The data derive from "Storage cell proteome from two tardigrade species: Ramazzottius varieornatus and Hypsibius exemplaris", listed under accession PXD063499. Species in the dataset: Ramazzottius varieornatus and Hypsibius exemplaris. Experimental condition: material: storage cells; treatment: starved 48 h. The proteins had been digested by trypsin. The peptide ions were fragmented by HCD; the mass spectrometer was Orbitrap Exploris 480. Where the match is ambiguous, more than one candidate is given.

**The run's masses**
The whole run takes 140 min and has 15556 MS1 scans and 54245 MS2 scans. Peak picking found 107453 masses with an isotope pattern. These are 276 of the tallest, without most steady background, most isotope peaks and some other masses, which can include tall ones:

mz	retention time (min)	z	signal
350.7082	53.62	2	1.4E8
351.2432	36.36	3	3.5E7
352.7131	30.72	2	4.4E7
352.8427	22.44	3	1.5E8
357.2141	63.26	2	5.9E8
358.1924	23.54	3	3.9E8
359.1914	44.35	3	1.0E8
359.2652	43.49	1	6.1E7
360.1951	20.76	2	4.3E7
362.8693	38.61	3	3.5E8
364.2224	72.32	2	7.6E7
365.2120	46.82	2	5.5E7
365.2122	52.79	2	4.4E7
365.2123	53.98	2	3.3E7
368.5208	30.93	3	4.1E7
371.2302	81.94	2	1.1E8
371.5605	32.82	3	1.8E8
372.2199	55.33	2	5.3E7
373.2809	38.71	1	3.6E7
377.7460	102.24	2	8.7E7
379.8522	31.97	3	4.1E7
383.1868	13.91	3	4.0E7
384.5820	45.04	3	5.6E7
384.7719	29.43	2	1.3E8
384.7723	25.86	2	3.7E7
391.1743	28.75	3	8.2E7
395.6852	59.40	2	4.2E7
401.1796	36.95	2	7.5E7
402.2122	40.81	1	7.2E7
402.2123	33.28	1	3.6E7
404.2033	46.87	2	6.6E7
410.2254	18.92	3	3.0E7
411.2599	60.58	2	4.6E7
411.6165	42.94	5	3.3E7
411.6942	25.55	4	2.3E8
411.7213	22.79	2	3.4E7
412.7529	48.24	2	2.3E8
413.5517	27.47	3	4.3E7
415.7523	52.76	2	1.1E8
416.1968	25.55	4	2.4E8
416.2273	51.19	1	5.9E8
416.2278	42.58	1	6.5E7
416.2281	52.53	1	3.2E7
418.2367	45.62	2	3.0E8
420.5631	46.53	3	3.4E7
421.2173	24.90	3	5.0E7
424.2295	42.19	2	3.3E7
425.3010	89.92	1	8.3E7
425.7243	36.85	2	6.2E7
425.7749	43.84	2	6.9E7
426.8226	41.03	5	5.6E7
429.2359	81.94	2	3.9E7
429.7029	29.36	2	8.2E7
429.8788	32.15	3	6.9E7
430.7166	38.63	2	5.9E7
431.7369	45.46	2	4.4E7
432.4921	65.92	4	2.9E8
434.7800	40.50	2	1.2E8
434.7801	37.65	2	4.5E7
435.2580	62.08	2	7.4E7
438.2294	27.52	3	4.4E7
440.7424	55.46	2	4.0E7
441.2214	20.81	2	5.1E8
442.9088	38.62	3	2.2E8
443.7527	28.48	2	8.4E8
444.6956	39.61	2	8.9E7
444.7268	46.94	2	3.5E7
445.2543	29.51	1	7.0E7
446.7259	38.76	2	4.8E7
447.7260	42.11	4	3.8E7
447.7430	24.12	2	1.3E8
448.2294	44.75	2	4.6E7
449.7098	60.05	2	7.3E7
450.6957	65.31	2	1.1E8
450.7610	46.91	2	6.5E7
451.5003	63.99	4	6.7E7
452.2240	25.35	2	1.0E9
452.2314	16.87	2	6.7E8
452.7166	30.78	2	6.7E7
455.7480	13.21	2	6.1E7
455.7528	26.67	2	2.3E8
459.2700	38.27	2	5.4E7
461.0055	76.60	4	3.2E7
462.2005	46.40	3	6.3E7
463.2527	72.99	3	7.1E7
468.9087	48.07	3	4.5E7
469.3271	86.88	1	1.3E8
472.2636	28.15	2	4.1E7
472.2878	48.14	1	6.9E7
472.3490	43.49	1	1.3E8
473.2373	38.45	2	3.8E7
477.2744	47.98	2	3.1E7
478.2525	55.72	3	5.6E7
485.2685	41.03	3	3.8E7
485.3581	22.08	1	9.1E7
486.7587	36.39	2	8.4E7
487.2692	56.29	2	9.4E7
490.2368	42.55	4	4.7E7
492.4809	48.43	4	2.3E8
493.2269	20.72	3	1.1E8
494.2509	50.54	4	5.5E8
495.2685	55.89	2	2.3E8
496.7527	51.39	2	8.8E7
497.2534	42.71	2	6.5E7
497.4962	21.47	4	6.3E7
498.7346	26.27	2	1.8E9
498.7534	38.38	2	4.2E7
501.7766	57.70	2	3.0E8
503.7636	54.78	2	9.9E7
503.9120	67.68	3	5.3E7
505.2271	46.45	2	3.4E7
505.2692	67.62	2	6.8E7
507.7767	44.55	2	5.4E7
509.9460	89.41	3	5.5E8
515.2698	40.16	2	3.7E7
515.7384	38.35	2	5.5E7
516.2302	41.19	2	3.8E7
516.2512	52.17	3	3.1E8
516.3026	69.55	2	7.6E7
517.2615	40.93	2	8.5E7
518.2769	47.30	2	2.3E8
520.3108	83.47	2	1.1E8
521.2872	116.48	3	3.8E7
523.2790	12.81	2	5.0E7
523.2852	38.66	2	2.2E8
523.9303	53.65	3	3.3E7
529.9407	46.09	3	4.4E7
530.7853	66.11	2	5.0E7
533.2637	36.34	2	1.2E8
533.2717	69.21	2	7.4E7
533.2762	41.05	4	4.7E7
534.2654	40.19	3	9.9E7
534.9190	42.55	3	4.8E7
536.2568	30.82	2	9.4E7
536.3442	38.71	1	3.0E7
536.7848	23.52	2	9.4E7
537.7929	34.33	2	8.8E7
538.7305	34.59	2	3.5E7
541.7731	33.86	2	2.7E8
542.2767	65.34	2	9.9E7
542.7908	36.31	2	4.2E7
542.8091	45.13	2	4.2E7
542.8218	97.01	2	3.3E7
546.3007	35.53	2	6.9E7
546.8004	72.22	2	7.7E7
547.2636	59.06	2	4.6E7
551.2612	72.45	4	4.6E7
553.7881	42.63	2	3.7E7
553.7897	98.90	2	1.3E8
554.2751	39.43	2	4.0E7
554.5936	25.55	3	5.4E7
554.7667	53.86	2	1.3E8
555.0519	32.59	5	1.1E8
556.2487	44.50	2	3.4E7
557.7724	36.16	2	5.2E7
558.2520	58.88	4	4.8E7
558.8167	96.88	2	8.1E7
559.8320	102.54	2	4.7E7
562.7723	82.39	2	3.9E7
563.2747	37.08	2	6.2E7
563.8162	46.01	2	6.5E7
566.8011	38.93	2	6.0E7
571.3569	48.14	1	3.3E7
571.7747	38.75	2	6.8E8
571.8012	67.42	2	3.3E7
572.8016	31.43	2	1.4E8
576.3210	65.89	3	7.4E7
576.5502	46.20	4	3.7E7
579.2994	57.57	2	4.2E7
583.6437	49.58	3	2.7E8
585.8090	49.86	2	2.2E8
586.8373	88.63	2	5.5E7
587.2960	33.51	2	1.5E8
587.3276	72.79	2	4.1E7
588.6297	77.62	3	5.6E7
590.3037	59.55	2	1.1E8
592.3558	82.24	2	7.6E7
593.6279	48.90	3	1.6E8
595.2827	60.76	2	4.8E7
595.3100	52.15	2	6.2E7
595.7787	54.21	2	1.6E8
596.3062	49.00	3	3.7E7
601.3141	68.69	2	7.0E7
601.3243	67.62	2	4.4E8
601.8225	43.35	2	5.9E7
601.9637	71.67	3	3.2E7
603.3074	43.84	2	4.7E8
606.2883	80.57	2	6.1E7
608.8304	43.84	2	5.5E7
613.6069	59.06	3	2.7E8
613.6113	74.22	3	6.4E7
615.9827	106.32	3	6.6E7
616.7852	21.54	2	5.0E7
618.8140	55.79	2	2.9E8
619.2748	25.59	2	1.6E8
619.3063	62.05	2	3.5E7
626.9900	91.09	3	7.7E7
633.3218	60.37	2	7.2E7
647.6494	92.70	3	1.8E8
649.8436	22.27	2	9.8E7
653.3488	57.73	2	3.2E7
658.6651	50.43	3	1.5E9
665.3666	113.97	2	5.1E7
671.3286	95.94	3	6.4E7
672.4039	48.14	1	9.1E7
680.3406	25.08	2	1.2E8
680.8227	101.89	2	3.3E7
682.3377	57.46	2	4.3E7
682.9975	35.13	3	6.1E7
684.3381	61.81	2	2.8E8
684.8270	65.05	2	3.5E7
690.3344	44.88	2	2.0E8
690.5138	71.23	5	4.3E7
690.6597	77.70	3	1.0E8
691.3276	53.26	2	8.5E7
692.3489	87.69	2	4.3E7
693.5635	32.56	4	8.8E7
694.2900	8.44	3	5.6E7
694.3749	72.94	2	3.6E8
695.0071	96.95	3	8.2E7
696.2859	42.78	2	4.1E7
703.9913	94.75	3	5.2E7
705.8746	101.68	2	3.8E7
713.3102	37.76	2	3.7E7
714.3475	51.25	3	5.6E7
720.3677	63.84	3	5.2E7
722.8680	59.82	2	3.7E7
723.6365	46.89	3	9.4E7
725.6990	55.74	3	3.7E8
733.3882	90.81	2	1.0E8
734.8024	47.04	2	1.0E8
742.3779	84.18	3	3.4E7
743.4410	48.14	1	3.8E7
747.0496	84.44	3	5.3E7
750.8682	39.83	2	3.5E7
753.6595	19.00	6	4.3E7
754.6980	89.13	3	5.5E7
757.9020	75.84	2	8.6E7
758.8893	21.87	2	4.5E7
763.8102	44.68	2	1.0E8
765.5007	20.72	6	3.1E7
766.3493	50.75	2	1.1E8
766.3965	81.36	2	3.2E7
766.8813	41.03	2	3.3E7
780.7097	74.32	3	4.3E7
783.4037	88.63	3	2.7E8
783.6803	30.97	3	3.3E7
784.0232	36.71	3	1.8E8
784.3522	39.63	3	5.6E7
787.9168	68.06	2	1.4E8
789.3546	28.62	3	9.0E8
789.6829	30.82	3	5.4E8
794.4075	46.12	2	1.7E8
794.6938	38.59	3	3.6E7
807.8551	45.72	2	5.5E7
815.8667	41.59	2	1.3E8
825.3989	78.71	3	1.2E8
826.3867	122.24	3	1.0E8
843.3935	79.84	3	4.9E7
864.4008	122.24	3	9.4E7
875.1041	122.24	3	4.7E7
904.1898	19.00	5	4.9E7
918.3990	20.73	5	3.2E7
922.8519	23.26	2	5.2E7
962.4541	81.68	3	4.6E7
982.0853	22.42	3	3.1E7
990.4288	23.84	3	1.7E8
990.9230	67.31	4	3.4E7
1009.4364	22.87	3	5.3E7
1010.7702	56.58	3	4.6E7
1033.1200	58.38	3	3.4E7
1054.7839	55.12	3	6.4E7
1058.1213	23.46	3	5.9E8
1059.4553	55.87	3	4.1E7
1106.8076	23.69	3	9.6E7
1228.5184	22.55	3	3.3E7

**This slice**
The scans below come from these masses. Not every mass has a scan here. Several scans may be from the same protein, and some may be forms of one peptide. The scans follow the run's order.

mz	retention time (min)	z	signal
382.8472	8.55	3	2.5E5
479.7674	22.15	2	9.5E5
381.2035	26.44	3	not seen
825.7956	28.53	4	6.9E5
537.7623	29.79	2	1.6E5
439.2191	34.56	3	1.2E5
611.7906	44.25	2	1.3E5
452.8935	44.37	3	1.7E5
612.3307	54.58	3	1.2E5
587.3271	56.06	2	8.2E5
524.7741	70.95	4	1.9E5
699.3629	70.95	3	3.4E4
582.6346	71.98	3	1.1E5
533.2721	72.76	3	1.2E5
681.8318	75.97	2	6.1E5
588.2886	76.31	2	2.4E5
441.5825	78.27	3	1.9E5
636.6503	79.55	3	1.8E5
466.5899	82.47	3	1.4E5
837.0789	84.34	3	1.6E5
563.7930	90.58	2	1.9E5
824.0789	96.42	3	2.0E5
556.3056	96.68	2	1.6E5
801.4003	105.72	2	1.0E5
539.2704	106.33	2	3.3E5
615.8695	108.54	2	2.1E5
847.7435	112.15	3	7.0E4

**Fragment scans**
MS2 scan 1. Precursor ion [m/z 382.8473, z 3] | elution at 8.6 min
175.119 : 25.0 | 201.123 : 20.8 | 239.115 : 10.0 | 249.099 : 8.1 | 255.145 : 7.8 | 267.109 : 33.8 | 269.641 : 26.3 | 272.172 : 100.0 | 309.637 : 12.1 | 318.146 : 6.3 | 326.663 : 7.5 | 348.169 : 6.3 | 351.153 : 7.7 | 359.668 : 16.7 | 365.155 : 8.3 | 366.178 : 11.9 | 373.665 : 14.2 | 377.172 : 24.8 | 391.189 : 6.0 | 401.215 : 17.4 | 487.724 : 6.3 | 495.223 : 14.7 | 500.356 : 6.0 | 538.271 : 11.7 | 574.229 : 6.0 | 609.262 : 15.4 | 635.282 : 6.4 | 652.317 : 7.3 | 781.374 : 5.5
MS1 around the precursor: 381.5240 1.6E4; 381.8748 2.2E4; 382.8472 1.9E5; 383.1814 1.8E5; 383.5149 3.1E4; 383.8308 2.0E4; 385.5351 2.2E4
Putative peptide: HEVENHEPR (prob. 0.99)
Source protein: Spectrin beta chain (RvY_15494-1, A0A1D1VWP1)
Peak identities:
y1 175.119
a2 239.115
b2-H2O 249.099
y2-NH3 255.145
b2 267.109
y4++ 269.641
y2 272.172
y5-NH3++ 318.146
y5++ 326.663
b3-H2O 348.169
b6-NH3++ 365.155
b3 366.178
b6++ 373.665
precursor-NH3+++ 377.172
y3 401.215
b4 495.223
y4 538.271
b5 609.262
y5 652.317

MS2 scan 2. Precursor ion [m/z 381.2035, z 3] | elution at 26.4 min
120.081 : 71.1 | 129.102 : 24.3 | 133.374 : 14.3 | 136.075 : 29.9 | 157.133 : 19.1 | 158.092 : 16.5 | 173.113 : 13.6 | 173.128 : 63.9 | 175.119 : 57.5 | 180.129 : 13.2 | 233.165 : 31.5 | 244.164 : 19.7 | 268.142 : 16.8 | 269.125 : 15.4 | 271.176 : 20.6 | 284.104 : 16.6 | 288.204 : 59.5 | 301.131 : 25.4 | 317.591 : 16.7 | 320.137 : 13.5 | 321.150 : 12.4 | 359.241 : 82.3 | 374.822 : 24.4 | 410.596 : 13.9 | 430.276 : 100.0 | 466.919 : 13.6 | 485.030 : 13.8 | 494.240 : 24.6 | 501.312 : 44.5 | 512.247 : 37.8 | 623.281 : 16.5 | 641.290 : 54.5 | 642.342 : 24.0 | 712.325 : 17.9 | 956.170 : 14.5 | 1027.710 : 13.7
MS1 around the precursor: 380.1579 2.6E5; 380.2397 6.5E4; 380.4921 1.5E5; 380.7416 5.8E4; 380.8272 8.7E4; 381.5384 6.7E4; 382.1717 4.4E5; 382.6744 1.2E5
Putative peptide: ERPEEAAAIR (prob. 0.99)
Source protein: Spectrin beta chain (RvY_15494-1, A0A1D1VWP1)
Peak identities:
y1-NH3 158.092
y1 175.119
b2-H2O 268.142
b2-NH3 269.125
y2-NH3 271.176
y2 288.204
b5++ 321.150
y3 359.241
y4 430.276
b4-H2O 494.240
y5 501.312
b4 512.247
b5-H2O 623.281
b5 641.290
b6 712.325

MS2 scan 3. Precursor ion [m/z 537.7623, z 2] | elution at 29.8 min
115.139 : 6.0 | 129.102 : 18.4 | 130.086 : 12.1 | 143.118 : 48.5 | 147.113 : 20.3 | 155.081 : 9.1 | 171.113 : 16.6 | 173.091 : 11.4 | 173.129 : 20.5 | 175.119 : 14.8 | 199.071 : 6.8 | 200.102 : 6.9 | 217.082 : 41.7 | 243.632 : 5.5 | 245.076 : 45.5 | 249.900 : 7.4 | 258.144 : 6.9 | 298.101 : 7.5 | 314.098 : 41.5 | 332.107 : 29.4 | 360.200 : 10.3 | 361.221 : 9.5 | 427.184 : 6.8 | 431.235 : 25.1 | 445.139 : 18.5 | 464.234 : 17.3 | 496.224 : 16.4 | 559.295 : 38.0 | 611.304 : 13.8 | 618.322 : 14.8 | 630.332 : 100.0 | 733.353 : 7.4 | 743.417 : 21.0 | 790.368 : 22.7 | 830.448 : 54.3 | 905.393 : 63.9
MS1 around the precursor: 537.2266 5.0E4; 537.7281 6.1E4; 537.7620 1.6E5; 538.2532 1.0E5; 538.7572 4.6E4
Putative peptide: DESIAQANAR (prob. 0.99)
Source protein: Spectrin beta chain (RvY_15494-1, A0A1D1VWP1)
Peak identities:
y1 175.119
int. AQ 200.102
a2 217.082
b2 245.076
b3-H2O 314.098
b3 332.107
y3 360.200
b4-H2O 427.184
y4 431.235
y5 559.295
y6 630.332
y7 743.417
y8 830.448

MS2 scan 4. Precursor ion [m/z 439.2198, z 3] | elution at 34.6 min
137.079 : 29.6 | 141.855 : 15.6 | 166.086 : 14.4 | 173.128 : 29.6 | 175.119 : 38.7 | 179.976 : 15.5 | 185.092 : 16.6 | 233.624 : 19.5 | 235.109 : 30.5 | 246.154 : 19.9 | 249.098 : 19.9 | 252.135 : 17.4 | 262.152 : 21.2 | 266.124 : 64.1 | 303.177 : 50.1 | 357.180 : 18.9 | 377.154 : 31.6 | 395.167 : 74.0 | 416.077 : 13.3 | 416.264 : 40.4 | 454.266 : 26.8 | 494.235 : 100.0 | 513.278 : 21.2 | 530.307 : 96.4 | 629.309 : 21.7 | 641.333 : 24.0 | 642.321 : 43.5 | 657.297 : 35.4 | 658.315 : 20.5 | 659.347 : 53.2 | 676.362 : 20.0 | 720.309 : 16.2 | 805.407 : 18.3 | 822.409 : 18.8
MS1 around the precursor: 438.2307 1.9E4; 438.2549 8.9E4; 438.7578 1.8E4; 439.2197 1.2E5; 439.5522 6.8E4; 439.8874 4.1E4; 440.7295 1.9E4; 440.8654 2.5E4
Putative peptide: HQEVYENLQR (prob. 0.99)
Source protein: Spectrin beta chain (RvY_15494-1, A0A1D1VWP1)
Peak identities:
y1 175.119
b2-NH3 249.098
b2 266.124
y2 303.177
b3-H2O 377.154
b3 395.167
y3 416.264
b4 494.235
y4-NH3 513.278
y4 530.307
y5-H2O 641.333
y5-NH3 642.321
b5 657.297
y5 659.347
y6 822.409

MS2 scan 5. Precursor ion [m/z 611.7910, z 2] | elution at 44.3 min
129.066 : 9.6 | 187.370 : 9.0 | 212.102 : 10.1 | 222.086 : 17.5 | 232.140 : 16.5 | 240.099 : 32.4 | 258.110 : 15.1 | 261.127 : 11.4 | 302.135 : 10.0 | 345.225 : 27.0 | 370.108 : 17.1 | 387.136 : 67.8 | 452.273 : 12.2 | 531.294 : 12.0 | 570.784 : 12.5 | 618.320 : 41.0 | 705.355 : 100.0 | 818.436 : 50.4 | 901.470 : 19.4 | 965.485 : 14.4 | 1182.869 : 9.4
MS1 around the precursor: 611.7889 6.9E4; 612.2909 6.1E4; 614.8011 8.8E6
Putative peptide: EQM[+15.9949]LSSADIGR (prob. 0.99)
Source protein: Spectrin beta chain (RvY_15494-1, A0A1D1VWP1)
Peak identities:
y2 232.140
b2-H2O 240.099
b2 258.110
int. M[+15.9949]L 261.127
y3 345.225
b3-H2O 387.136
y5 531.294
y6 618.320
y7 705.355
y8 818.436
y9-CH4SO 901.470
y9 965.485

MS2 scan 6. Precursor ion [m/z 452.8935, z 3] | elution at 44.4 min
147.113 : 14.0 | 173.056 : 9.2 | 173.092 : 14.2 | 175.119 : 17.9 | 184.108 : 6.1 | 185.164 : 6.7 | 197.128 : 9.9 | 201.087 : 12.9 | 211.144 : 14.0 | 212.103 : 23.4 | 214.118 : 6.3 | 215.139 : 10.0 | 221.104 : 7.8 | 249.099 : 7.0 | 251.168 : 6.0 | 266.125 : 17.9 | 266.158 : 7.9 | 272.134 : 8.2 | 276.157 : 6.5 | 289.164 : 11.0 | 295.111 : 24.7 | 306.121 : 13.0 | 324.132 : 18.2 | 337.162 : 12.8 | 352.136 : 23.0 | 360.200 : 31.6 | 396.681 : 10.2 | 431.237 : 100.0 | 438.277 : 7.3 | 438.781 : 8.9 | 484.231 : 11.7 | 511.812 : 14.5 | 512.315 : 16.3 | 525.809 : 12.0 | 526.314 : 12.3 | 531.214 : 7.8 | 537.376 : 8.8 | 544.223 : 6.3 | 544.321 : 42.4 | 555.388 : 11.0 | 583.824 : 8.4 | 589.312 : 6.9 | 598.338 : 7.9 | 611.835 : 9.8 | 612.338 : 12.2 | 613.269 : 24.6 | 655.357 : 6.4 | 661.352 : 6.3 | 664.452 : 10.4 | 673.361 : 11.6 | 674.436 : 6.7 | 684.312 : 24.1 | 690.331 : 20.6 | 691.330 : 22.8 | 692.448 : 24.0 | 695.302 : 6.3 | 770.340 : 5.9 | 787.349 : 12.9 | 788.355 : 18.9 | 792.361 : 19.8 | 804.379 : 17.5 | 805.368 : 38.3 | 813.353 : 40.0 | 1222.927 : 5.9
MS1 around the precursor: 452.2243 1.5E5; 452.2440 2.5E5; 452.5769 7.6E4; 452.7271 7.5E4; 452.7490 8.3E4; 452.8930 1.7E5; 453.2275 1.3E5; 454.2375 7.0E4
Putative peptide: HQAFEAEIAANR (prob. 0.99)
Source protein: Spectrin beta chain (RvY_15494-1, A0A1D1VWP1)
Peak identities:
y1 175.119
b2-NH3 249.099
b2 266.125
y2-NH3 272.134
y2 289.164
b3 337.162
y3 360.200
y4 431.237
b4 484.231
y5 544.321
b5 613.269
y6-H2O 655.357
y6 673.361
b6 684.312
b7 813.353

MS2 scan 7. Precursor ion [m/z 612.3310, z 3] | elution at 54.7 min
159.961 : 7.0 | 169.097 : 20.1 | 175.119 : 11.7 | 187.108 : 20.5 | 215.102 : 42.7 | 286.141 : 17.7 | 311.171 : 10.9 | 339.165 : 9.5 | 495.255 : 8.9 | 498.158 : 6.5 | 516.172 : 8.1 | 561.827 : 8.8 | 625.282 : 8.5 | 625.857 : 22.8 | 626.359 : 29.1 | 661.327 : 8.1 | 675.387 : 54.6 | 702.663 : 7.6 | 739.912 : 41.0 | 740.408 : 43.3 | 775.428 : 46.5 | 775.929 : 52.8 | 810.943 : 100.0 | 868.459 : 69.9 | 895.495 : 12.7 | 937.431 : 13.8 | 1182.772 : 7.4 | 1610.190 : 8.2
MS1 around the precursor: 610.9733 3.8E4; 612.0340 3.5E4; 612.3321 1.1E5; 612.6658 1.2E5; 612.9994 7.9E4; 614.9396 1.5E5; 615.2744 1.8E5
Putative peptide: VDAAEVQARPGEPVQLR (prob. 0.99)
Source protein: Basement membrane-specific heparan sulfate proteoglycan core protein (RvY_08941-1, A0A1D1VGT7)
Peak identities:
y1 175.119
a2 187.108
b2 215.102
b3 286.141
b4-H2O 339.165
y10++ 561.827
y11++ 625.857
y11++ isotope 626.359
y12++ 675.387
y13++ 739.912
y13++ isotope 740.408
y14++ 775.428
y14++ isotope 775.929
y15++ 810.943
y16++ 868.459
y8 895.495

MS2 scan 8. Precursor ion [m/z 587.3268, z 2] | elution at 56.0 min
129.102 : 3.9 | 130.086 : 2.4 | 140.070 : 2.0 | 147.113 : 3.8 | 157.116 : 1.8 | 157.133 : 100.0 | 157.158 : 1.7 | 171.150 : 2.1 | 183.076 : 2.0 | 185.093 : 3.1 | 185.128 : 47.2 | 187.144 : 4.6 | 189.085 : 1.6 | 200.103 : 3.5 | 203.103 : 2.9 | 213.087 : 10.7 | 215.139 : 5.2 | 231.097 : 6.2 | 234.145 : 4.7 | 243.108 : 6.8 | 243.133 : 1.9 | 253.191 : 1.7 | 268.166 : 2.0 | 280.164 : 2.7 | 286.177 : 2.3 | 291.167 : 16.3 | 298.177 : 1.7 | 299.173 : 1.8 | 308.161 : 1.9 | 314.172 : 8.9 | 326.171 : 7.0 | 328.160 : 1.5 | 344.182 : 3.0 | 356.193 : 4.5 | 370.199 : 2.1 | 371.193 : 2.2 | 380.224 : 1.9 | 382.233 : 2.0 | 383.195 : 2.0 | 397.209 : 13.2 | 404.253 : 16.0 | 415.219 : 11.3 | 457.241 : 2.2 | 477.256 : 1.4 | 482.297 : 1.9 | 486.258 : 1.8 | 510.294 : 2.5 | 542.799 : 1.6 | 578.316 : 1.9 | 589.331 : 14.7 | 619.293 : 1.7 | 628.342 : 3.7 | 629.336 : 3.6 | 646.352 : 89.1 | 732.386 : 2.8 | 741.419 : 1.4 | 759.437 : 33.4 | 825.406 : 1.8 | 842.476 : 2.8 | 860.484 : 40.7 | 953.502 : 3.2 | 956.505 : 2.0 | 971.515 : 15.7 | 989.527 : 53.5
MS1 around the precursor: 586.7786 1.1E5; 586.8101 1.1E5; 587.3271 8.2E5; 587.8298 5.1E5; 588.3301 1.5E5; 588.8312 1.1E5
Putative peptide: AIETLGGQLGSK (prob. 0.99)
Source protein: fumarate hydratase (RvY_15938-1, A0A1D1VWP0)
Peak identities:
y1-H2O 129.102
y1-NH3 130.086
y1 147.113
a2 157.133
b2 185.128
int. TL-CO 187.144
int. ET-CO 203.103
int. ET-H2O 213.087
int. TL 215.139
int. ET 231.097
y2 234.145
int. GGQ 243.108
int. IE 243.133
a3 286.177
y3 291.167
int. GQL 299.173
b3 314.172
int. IET-H2O 326.171
int. IET 344.182
int. LGGQ 356.193
y8++ 380.224
b4-H2O 397.209
y4 404.253
b4 415.219
y10-H2O++ 486.258
b5-H2O 510.294
y11-H2O++ 542.799
y6 589.331
y7-H2O 628.342
y7 646.352
y8-H2O 741.419
y8 759.437
y9-H2O 842.476
y9 860.484
y10-H2O 971.515
y10 989.527

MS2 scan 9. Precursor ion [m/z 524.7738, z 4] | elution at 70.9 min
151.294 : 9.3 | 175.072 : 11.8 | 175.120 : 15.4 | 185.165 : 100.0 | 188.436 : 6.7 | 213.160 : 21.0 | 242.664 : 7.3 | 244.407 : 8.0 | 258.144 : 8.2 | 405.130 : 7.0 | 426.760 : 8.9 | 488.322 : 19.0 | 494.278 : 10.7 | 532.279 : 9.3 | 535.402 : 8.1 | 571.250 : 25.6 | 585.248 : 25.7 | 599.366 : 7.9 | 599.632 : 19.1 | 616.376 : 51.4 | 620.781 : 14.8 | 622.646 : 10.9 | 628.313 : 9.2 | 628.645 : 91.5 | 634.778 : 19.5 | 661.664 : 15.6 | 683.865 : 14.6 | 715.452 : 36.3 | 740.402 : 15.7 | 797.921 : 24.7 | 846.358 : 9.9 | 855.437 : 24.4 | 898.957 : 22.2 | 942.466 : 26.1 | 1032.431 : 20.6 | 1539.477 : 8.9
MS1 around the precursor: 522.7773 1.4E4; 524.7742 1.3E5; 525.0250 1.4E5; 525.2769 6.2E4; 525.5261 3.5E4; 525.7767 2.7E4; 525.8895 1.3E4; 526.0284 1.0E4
Putative peptide: LVSSDDIGRDEGHVQSLLR (prob. 0.99)
Source protein: Spectrin beta chain (RvY_15494-1, A0A1D1VWP1)
Peak identities:
int. SS 175.072
y1 175.120
a2 185.165
b2 213.160
int. SSDD 405.130
y7++ 426.760
y4 488.322
y14+++ 532.279
y16+++ 599.632
y5 616.376
y17+++ 628.645
y18+++ 661.664
y12++ 683.865
y6 715.452
y13++ 740.402
y14++ 797.921
y15++ 855.437
y16++ 898.957
y17++ 942.466

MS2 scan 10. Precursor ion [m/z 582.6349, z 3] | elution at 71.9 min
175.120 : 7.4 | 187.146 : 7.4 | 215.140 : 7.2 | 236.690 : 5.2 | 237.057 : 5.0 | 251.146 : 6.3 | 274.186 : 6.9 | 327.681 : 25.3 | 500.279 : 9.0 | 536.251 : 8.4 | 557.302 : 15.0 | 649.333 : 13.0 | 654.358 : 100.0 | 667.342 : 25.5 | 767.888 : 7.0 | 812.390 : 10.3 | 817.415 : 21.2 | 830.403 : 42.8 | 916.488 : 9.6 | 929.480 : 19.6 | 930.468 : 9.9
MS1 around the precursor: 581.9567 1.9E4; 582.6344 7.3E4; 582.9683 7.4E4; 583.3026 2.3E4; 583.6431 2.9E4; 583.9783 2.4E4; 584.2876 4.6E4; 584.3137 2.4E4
Putative peptide: HSEVTLYVYPGPEVR (prob. 0.99)
Source protein: Basement membrane-specific heparan sulfate proteoglycan core protein (RvY_08941-1, A0A1D1VGT7)
Peak identities:
y1 175.120
int. TL 215.140
y2 274.186
y6++ 327.681
y4 500.279
b5-H2O 536.251
y5 557.302
b6-H2O 649.333
y6 654.358
b6 667.342
b7-H2O 812.390
y7 817.415
b7 830.403
y8 916.488
b8 929.480

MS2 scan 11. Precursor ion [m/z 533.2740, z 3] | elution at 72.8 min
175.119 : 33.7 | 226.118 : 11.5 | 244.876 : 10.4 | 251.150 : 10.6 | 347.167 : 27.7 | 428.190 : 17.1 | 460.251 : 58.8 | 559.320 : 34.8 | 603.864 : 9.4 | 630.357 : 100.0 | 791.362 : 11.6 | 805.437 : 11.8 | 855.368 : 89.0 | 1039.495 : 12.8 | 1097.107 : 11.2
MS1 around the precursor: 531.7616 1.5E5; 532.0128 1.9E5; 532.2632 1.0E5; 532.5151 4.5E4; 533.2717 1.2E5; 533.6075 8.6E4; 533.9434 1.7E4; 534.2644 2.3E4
Putative peptide: HLM[+15.9949]LDNDIAVIGDR (prob. 0.99)
Source protein: Spectrin beta chain (RvY_15494-1, A0A1D1VWP1)
Peak identities:
y1 175.119
b2 251.150
y3 347.167
b7++ 428.190
y4 460.251
y5 559.320
y6 630.357
b7 855.368
b9 1039.495

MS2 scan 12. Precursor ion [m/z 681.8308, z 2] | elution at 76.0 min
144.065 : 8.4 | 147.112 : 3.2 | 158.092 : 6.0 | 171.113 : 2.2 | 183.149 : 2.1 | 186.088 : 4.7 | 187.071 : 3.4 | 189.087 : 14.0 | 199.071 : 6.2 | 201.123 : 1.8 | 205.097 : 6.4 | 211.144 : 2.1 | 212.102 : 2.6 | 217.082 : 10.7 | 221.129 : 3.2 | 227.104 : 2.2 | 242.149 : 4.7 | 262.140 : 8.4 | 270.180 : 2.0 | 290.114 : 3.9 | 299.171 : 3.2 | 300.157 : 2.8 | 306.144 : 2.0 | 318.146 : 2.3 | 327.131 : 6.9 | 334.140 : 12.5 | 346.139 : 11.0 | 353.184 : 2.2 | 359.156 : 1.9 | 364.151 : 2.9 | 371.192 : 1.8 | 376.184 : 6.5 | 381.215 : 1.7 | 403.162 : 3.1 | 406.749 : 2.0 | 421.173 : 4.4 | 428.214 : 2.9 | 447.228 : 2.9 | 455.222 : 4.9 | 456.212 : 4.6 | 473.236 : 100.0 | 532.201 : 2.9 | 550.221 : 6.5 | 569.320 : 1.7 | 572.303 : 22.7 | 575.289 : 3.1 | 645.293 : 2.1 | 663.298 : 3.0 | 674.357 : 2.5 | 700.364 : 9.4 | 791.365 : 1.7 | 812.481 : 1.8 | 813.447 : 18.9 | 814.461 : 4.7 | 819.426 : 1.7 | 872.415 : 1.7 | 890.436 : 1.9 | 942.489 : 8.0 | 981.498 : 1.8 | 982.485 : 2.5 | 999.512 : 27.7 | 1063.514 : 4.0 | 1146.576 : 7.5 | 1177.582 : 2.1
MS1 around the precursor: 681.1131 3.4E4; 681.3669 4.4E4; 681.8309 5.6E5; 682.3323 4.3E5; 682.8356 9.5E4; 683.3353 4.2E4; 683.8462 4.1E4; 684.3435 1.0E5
Putative peptide: DTFGELQVPNDK (prob. 0.99)
Source protein: fumarate hydratase (RvY_15938-1, A0A1D1VWP0)
Peak identities:
y1 147.112
int. GE 187.071
a2 189.087
b2-H2O 199.071
int. FG 205.097
int. PN 212.102
b2 217.082
int. LQ 242.149
y2 262.140
int. GEL 300.157
int. TFG 306.144
int. PND 327.131
int. FGE 334.140
b3-H2O 346.139
int. ELQ-H2O 353.184
y3-NH3 359.156
b3 364.151
int. ELQ 371.192
y3 376.184
b4-H2O 403.162
b4 421.173
int. GELQ 428.214
y4-H2O 455.222
y4-NH3 456.212
y4 473.236
b5-H2O 532.201
b5 550.221
y5 572.303
b6-H2O 645.293
b6 663.298
y6 700.364
b7 791.365
y7 813.447
b8-H2O 872.415
y8 942.489
y9-H2O 981.498
y9-NH3 982.485
y9 999.512
y10 1146.576

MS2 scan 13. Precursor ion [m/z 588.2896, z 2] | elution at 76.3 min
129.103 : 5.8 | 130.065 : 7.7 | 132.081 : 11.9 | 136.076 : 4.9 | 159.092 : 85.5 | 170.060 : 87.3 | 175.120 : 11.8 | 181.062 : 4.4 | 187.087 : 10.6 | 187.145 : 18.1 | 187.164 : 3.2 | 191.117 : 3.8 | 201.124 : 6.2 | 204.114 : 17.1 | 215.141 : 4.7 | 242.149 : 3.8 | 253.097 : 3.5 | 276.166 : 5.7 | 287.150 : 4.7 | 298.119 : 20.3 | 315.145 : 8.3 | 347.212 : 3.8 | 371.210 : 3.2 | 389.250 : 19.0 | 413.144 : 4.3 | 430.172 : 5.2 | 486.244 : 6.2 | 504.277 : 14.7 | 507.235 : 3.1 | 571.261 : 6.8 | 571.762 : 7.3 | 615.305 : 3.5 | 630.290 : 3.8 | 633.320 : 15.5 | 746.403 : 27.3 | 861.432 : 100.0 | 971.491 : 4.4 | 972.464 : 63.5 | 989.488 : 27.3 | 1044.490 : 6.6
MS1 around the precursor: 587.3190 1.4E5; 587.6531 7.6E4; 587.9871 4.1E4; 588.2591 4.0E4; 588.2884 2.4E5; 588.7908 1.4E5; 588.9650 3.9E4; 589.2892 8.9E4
Putative peptide: WQDLEDITR (prob. 0.99)
Source protein: Spectrin beta chain (RvY_15494-1, A0A1D1VWP1)
Peak identities:
imm(W) 159.092
y1 175.120
int. IT-CO 187.145
int. IT 215.141
y2 276.166
a2 287.150
b2-NH3 298.119
b2 315.145
y3 389.250
b3-NH3 413.144
b3 430.172
y8-H2O++ 486.244
y4 504.277
y5-H2O 615.305
y5 633.320
y6 746.403
y7 861.432
y8-NH3 972.464
y8 989.488

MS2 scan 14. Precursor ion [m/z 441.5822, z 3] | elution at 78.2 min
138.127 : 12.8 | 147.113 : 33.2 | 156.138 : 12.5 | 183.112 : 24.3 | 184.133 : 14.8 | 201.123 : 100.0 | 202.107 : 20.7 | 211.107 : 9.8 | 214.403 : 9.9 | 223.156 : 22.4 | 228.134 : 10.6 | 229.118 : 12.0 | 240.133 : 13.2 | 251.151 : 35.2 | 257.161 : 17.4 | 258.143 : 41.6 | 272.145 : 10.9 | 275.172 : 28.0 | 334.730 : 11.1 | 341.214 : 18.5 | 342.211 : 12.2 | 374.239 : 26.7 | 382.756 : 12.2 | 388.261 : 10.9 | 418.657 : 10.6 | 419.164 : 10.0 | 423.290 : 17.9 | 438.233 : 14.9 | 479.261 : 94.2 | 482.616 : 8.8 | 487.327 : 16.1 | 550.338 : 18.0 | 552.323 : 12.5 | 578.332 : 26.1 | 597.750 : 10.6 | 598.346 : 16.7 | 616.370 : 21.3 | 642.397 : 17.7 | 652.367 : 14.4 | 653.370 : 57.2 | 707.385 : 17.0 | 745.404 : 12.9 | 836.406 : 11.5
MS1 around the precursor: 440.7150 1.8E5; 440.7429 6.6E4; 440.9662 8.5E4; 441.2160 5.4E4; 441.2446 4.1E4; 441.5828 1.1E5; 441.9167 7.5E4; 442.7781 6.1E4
Putative peptide: HLLDVEELVQK (prob. 0.99)
Source protein: Spectrin beta chain (RvY_15494-1, A0A1D1VWP1)
Peak identities:
y1 147.113
int. LD-CO 201.123
a2 223.156
int. VQ 228.134
int. LD 229.118
b4++ 240.133
b2 251.151
y2-H2O 257.161
y2-NH3 258.143
y2 275.172
y3 374.239
b4 479.261
y4 487.327
a5 550.338
b5 578.332
y5-H2O 598.346
y5 616.370
b6 707.385
y6 745.404
b7 836.406

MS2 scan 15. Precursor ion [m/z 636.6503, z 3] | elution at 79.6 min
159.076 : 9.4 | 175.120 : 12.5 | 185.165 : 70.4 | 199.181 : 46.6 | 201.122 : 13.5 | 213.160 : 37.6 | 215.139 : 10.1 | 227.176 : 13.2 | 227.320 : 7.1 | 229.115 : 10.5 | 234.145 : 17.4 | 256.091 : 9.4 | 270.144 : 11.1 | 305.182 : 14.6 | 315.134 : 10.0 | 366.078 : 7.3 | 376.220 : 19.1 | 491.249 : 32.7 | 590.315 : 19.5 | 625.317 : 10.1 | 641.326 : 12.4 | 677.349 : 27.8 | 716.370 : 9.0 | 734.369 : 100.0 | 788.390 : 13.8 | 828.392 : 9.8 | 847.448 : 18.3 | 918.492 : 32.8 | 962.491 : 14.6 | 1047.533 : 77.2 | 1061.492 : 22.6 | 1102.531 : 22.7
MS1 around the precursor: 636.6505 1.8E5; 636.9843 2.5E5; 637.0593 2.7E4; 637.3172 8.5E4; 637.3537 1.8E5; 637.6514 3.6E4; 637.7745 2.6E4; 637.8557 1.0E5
Putative peptide: LVAQDNFGTDLGSVDAASK (prob. 0.99)
Source protein: Spectrin beta chain (RvY_15494-1, A0A1D1VWP1)
Peak identities:
int. GT 159.076
a2 185.165
b2 213.160
y2 234.145
y3 305.182
y4 376.220
y5 491.249
y6 590.315
b6 641.326
y7 677.349
y8 734.369
b7 788.390
b8-NH3 828.392
y9 847.448
y10 962.491
b10 1061.492
y12-H2O 1102.531

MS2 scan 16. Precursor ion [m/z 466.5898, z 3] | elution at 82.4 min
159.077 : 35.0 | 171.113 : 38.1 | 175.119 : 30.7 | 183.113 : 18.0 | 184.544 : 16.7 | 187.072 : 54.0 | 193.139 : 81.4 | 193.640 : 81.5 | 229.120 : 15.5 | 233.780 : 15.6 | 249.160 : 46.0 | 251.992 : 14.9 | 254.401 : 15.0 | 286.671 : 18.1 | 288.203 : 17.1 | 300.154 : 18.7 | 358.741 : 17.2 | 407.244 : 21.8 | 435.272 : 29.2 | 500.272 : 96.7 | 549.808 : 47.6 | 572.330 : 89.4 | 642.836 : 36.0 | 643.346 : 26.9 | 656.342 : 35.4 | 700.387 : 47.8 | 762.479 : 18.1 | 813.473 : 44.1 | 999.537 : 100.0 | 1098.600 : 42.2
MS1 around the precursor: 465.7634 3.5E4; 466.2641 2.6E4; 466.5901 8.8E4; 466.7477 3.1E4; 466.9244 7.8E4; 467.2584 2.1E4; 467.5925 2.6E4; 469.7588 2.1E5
Putative peptide: LGEVGELQHFLR (prob. 0.99)
Source protein: Spectrin beta chain (RvY_15494-1, A0A1D1VWP1)
Peak identities:
int. GE-CO 159.077
b2 171.113
y1 175.119
int. GE 187.072
int. EV 229.120
y4++ 286.671
y2 288.203
b3 300.154
y6++ 407.244
y3 435.272
y8++ 500.272
y9++ 549.808
y4 572.330
y11++ 642.836
y5 700.387
y6 813.473
y8 999.537
y9 1098.600

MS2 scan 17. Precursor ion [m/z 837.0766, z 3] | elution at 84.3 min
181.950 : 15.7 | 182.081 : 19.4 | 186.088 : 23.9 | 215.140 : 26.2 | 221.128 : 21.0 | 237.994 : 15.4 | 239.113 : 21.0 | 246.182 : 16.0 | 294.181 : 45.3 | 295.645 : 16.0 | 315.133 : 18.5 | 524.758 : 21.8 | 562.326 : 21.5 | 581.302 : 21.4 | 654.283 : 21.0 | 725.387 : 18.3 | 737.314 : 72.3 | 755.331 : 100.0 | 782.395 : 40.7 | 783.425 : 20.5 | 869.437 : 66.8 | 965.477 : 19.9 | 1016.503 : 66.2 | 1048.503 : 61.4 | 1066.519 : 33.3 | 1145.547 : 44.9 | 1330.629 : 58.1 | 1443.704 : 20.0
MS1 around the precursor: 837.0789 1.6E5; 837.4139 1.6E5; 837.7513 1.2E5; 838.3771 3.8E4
Putative peptide: THTQDATPLTLGQEFSGYSTQVK (prob. 0.99)
Source protein: fumarate hydratase (RvY_15938-1, A0A1D1VWP0)
Peak identities:
int. GQ 186.088
int. LT 215.140
b2 239.113
y2 246.182
int. QDA 315.133
b10-H2O++ 524.758
y5 562.326
b11-H2O++ 581.302
b6 654.283
y6 725.387
b7-H2O 737.314
b7 755.331
y7 782.395
y8 869.437
b9 965.477
y9 1016.503
b10-H2O 1048.503
b10 1066.519
y10 1145.547
y12 1330.629
y13 1443.704

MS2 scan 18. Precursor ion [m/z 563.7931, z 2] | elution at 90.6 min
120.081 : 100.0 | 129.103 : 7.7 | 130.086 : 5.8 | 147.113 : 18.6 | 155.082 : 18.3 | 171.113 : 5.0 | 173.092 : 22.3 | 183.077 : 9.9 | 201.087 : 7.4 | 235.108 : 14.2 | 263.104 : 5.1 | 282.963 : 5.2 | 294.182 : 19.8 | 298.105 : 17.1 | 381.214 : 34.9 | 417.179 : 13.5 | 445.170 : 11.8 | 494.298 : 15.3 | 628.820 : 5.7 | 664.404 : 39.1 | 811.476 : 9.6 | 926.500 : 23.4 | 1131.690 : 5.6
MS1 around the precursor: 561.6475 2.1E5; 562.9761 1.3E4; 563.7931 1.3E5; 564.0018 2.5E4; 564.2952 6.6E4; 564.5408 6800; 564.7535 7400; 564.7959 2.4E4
Putative peptide: EADFVALSFK (prob. 0.99)
Source protein: Basement membrane-specific heparan sulfate proteoglycan core protein (RvY_08941-1, A0A1D1VGT7)
Peak identities:
imm(F) 120.081
y1-H2O 129.103
y1-NH3 130.086
y1 147.113
int. VA 171.113
a2 173.092
b2-H2O 183.077
b2 201.087
int. SF 235.108
int. DF 263.104
y2 294.182
b3-H2O 298.105
y3 381.214
b4-H2O 445.170
y4 494.298
y6 664.404
y7 811.476
y8 926.500

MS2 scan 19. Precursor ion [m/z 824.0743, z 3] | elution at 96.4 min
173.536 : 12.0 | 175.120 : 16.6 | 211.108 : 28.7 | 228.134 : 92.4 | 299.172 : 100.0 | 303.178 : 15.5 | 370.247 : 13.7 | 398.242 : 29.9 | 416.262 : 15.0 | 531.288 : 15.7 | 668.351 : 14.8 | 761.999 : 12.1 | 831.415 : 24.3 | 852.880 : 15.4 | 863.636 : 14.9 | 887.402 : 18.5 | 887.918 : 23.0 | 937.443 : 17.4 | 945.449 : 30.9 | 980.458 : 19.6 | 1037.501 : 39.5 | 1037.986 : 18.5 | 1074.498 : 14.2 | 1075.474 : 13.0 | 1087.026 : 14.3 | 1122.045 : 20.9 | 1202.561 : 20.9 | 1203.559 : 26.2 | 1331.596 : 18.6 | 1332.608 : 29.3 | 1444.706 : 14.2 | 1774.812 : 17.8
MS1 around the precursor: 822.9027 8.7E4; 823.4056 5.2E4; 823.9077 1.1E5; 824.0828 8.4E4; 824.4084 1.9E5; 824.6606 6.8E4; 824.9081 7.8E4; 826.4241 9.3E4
Putative peptide: VQAVISVAEELEQENYHDIQR (prob. 0.90)
Source protein: Spectrin beta chain (RvY_15494-1, A0A1D1VWP1)
Peak identities:
y1 175.120
b2-NH3 211.108
b2 228.134
b3 299.172
y2 303.178
a4 370.247
b4 398.242
y3 416.262
y4 531.288
y5 668.351
y6 831.415
y14++ 887.402
y7 945.449
y16++ 980.458
y8 1074.498
y19++ 1122.045
y9 1202.561
y9 isotope 1203.559
y10 1331.596
y10 isotope 1332.608
y11 1444.706

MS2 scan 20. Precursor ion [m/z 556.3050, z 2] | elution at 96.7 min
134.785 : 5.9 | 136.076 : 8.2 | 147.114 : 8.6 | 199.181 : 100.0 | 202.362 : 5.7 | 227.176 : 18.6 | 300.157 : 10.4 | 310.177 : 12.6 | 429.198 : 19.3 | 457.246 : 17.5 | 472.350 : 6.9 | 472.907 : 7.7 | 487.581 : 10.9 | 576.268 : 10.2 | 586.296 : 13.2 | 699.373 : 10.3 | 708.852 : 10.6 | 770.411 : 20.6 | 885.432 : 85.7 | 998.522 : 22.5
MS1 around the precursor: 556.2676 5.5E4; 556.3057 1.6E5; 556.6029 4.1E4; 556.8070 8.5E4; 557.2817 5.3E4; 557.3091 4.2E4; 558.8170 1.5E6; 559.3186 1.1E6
Putative peptide: LLDALEFYK (prob. 0.99)
Source protein: Spectrin beta chain (RvY_15494-1, A0A1D1VWP1)
Peak identities:
imm(Y) 136.076
y1 147.114
a2 199.181
b2 227.176
int. LDA 300.157
y2 310.177
int. DALE 429.198
y3 457.246
y5 699.373
y6 770.411
y7 885.432
y8 998.522

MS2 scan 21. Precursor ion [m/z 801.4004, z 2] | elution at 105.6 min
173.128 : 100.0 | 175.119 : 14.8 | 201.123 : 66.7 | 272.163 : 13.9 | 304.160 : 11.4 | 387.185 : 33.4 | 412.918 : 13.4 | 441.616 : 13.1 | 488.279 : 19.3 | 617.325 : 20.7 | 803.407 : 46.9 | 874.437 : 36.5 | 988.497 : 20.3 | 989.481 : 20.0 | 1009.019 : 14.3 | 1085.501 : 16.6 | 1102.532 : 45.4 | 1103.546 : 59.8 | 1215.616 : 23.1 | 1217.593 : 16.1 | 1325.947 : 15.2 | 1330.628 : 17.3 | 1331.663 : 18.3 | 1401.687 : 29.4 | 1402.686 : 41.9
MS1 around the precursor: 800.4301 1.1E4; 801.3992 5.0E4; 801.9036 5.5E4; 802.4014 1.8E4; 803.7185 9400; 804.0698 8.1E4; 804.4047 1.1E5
Putative peptide: SIADINNAWEALER (prob. 0.99)
Source protein: Spectrin beta chain (RvY_15494-1, A0A1D1VWP1)
Peak identities:
a2 173.128
y1 175.119
b2 201.123
b3 272.163
y2 304.160
b4 387.185
y4 488.279
y5 617.325
y6 803.407
y7 874.437
y8 988.497
y9-NH3 1085.501
y9 1102.532
y10 1215.616
y11 1330.628
y12 1401.687
y12 isotope 1402.686

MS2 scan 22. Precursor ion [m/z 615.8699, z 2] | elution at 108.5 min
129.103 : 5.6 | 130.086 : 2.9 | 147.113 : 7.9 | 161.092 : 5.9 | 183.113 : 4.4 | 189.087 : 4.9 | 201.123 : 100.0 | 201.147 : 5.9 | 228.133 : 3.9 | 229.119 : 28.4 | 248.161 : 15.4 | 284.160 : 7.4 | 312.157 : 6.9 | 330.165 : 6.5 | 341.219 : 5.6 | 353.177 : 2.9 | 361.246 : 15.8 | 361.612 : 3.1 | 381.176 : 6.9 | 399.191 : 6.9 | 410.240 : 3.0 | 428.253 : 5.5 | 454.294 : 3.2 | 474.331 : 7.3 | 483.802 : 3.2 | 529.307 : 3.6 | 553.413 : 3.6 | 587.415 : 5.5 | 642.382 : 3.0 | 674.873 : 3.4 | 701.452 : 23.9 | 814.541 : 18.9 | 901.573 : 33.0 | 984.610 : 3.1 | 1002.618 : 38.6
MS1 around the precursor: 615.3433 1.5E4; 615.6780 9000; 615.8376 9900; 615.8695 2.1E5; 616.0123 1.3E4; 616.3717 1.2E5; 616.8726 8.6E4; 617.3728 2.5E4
Putative peptide: DLTSINLLLTK (prob. 0.99)
Source protein: Spectrin beta chain (RvY_15494-1, A0A1D1VWP1)
Peak identities:
y1-H2O 129.103
y1-NH3 130.086
y1 147.113
int. TS-CO 161.092
int. TS 189.087
a2 201.123
int. IN 228.133
b2 229.119
y2 248.161
b3-H2O 312.157
b3 330.165
int. INL 341.219
y3 361.246
b4-H2O 399.191
int. SINL 428.253
y4 474.331
y5 587.415
y6 701.452
y7 814.541
y8 901.573
y9-H2O 984.610
y9 1002.618

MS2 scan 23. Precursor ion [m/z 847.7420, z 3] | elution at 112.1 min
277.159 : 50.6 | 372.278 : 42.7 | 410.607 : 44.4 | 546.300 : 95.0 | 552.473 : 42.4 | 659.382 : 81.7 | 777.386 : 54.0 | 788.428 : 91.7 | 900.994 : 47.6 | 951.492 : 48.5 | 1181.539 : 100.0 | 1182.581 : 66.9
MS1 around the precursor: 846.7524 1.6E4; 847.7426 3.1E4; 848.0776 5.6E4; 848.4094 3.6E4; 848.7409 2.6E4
Putative peptide: LYTEGNVLLDNQDDYELQAATR (prob. 0.90)
Source protein: Chitin-binding type-2 domain-containing protein (RvY_06616-1, A0A1D1V5F2)
Peak identities:
b2 277.159
y5 546.300
y6 659.382
b7 777.386
y7 788.428
y8 951.492
y10 1181.539

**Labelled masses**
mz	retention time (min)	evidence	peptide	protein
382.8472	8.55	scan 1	HEVENHEPR	Spectrin beta chain (A0A1D1VWP1)
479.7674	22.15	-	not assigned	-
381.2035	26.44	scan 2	ERPEEAAAIR	Spectrin beta chain (A0A1D1VWP1)
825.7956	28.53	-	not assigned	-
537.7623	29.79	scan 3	DESIAQANAR	Spectrin beta chain (A0A1D1VWP1)
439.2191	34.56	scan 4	HQEVYENLQR	Spectrin beta chain (A0A1D1VWP1)
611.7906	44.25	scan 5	EQM[+15.9949]LSSADIGR	Spectrin beta chain (A0A1D1VWP1)
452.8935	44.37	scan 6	HQAFEAEIAANR	Spectrin beta chain (A0A1D1VWP1)
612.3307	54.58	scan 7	VDAAEVQARPGEPVQLR	Basement membrane-specific heparan sulfate proteoglycan core protein (A0A1D1VGT7)
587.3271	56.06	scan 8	AIETLGGQLGSK	fumarate hydratase (A0A1D1VWP0)
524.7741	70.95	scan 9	LVSSDDIGRDEGHVQSLLR	Spectrin beta chain (A0A1D1VWP1)
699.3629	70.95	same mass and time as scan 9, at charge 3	LVSSDDIGRDEGHVQSLLR	Spectrin beta chain (A0A1D1VWP1)
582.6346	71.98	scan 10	HSEVTLYVYPGPEVR	Basement membrane-specific heparan sulfate proteoglycan core protein (A0A1D1VGT7)
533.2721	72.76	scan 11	HLM[+15.9949]LDNDIAVIGDR	Spectrin beta chain (A0A1D1VWP1)
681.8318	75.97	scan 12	DTFGELQVPNDK	fumarate hydratase (A0A1D1VWP0)
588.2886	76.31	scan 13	WQDLEDITR	Spectrin beta chain (A0A1D1VWP1)
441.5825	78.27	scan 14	HLLDVEELVQK	Spectrin beta chain (A0A1D1VWP1)
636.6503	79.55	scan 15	LVAQDNFGTDLGSVDAASK	Spectrin beta chain (A0A1D1VWP1)
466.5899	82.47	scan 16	LGEVGELQHFLR	Spectrin beta chain (A0A1D1VWP1)
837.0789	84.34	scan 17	THTQDATPLTLGQEFSGYSTQVK	fumarate hydratase (A0A1D1VWP0)
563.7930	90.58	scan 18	EADFVALSFK	Basement membrane-specific heparan sulfate proteoglycan core protein (A0A1D1VGT7)
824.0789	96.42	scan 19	VQAVISVAEELEQENYHDIQR	Spectrin beta chain (A0A1D1VWP1)
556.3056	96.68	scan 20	LLDALEFYK	Spectrin beta chain (A0A1D1VWP1)
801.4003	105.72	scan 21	SIADINNAWEALER	Spectrin beta chain (A0A1D1VWP1)
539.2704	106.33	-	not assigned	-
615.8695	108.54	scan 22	DLTSINLLLTK	Spectrin beta chain (A0A1D1VWP1)
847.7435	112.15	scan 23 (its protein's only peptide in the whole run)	LYTEGNVLLDNQDDYELQAATR	Chitin-binding type-2 domain-containing protein (A0A1D1V5F2) (rests on one peptide)

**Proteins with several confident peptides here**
- Scans 1, 2, 3, 4, 5, 6, 9, 11, 13, 14, 15, 16, 19, 20, 21 and 22: 16 peptides of Spectrin beta chain (RvY_15494-1, A0A1D1VWP1). These scans cover residues 422-435, 478-496, 512-532, 593-617, 693-714, 801-819, 821-830, 880-888, 1060-1069, 1093-1104, 1351-1362, 1397-1405, 1568-1576 and 1658-1667 of its 2368 residues.
- Scans 7, 10 and 18: 3 peptides of Basement membrane-specific heparan sulfate proteoglycan core protein (RvY_08941-1, A0A1D1VGT7). These scans cover residues 1188-1202, 2510-2526 and 3653-3662 of its 3816 residues.
- Scans 8, 12 and 17: 3 peptides of fumarate hydratase (RvY_15938-1, A0A1D1VWP0). These scans cover residues 49-60, 155-166 and 228-250 of its 504 residues.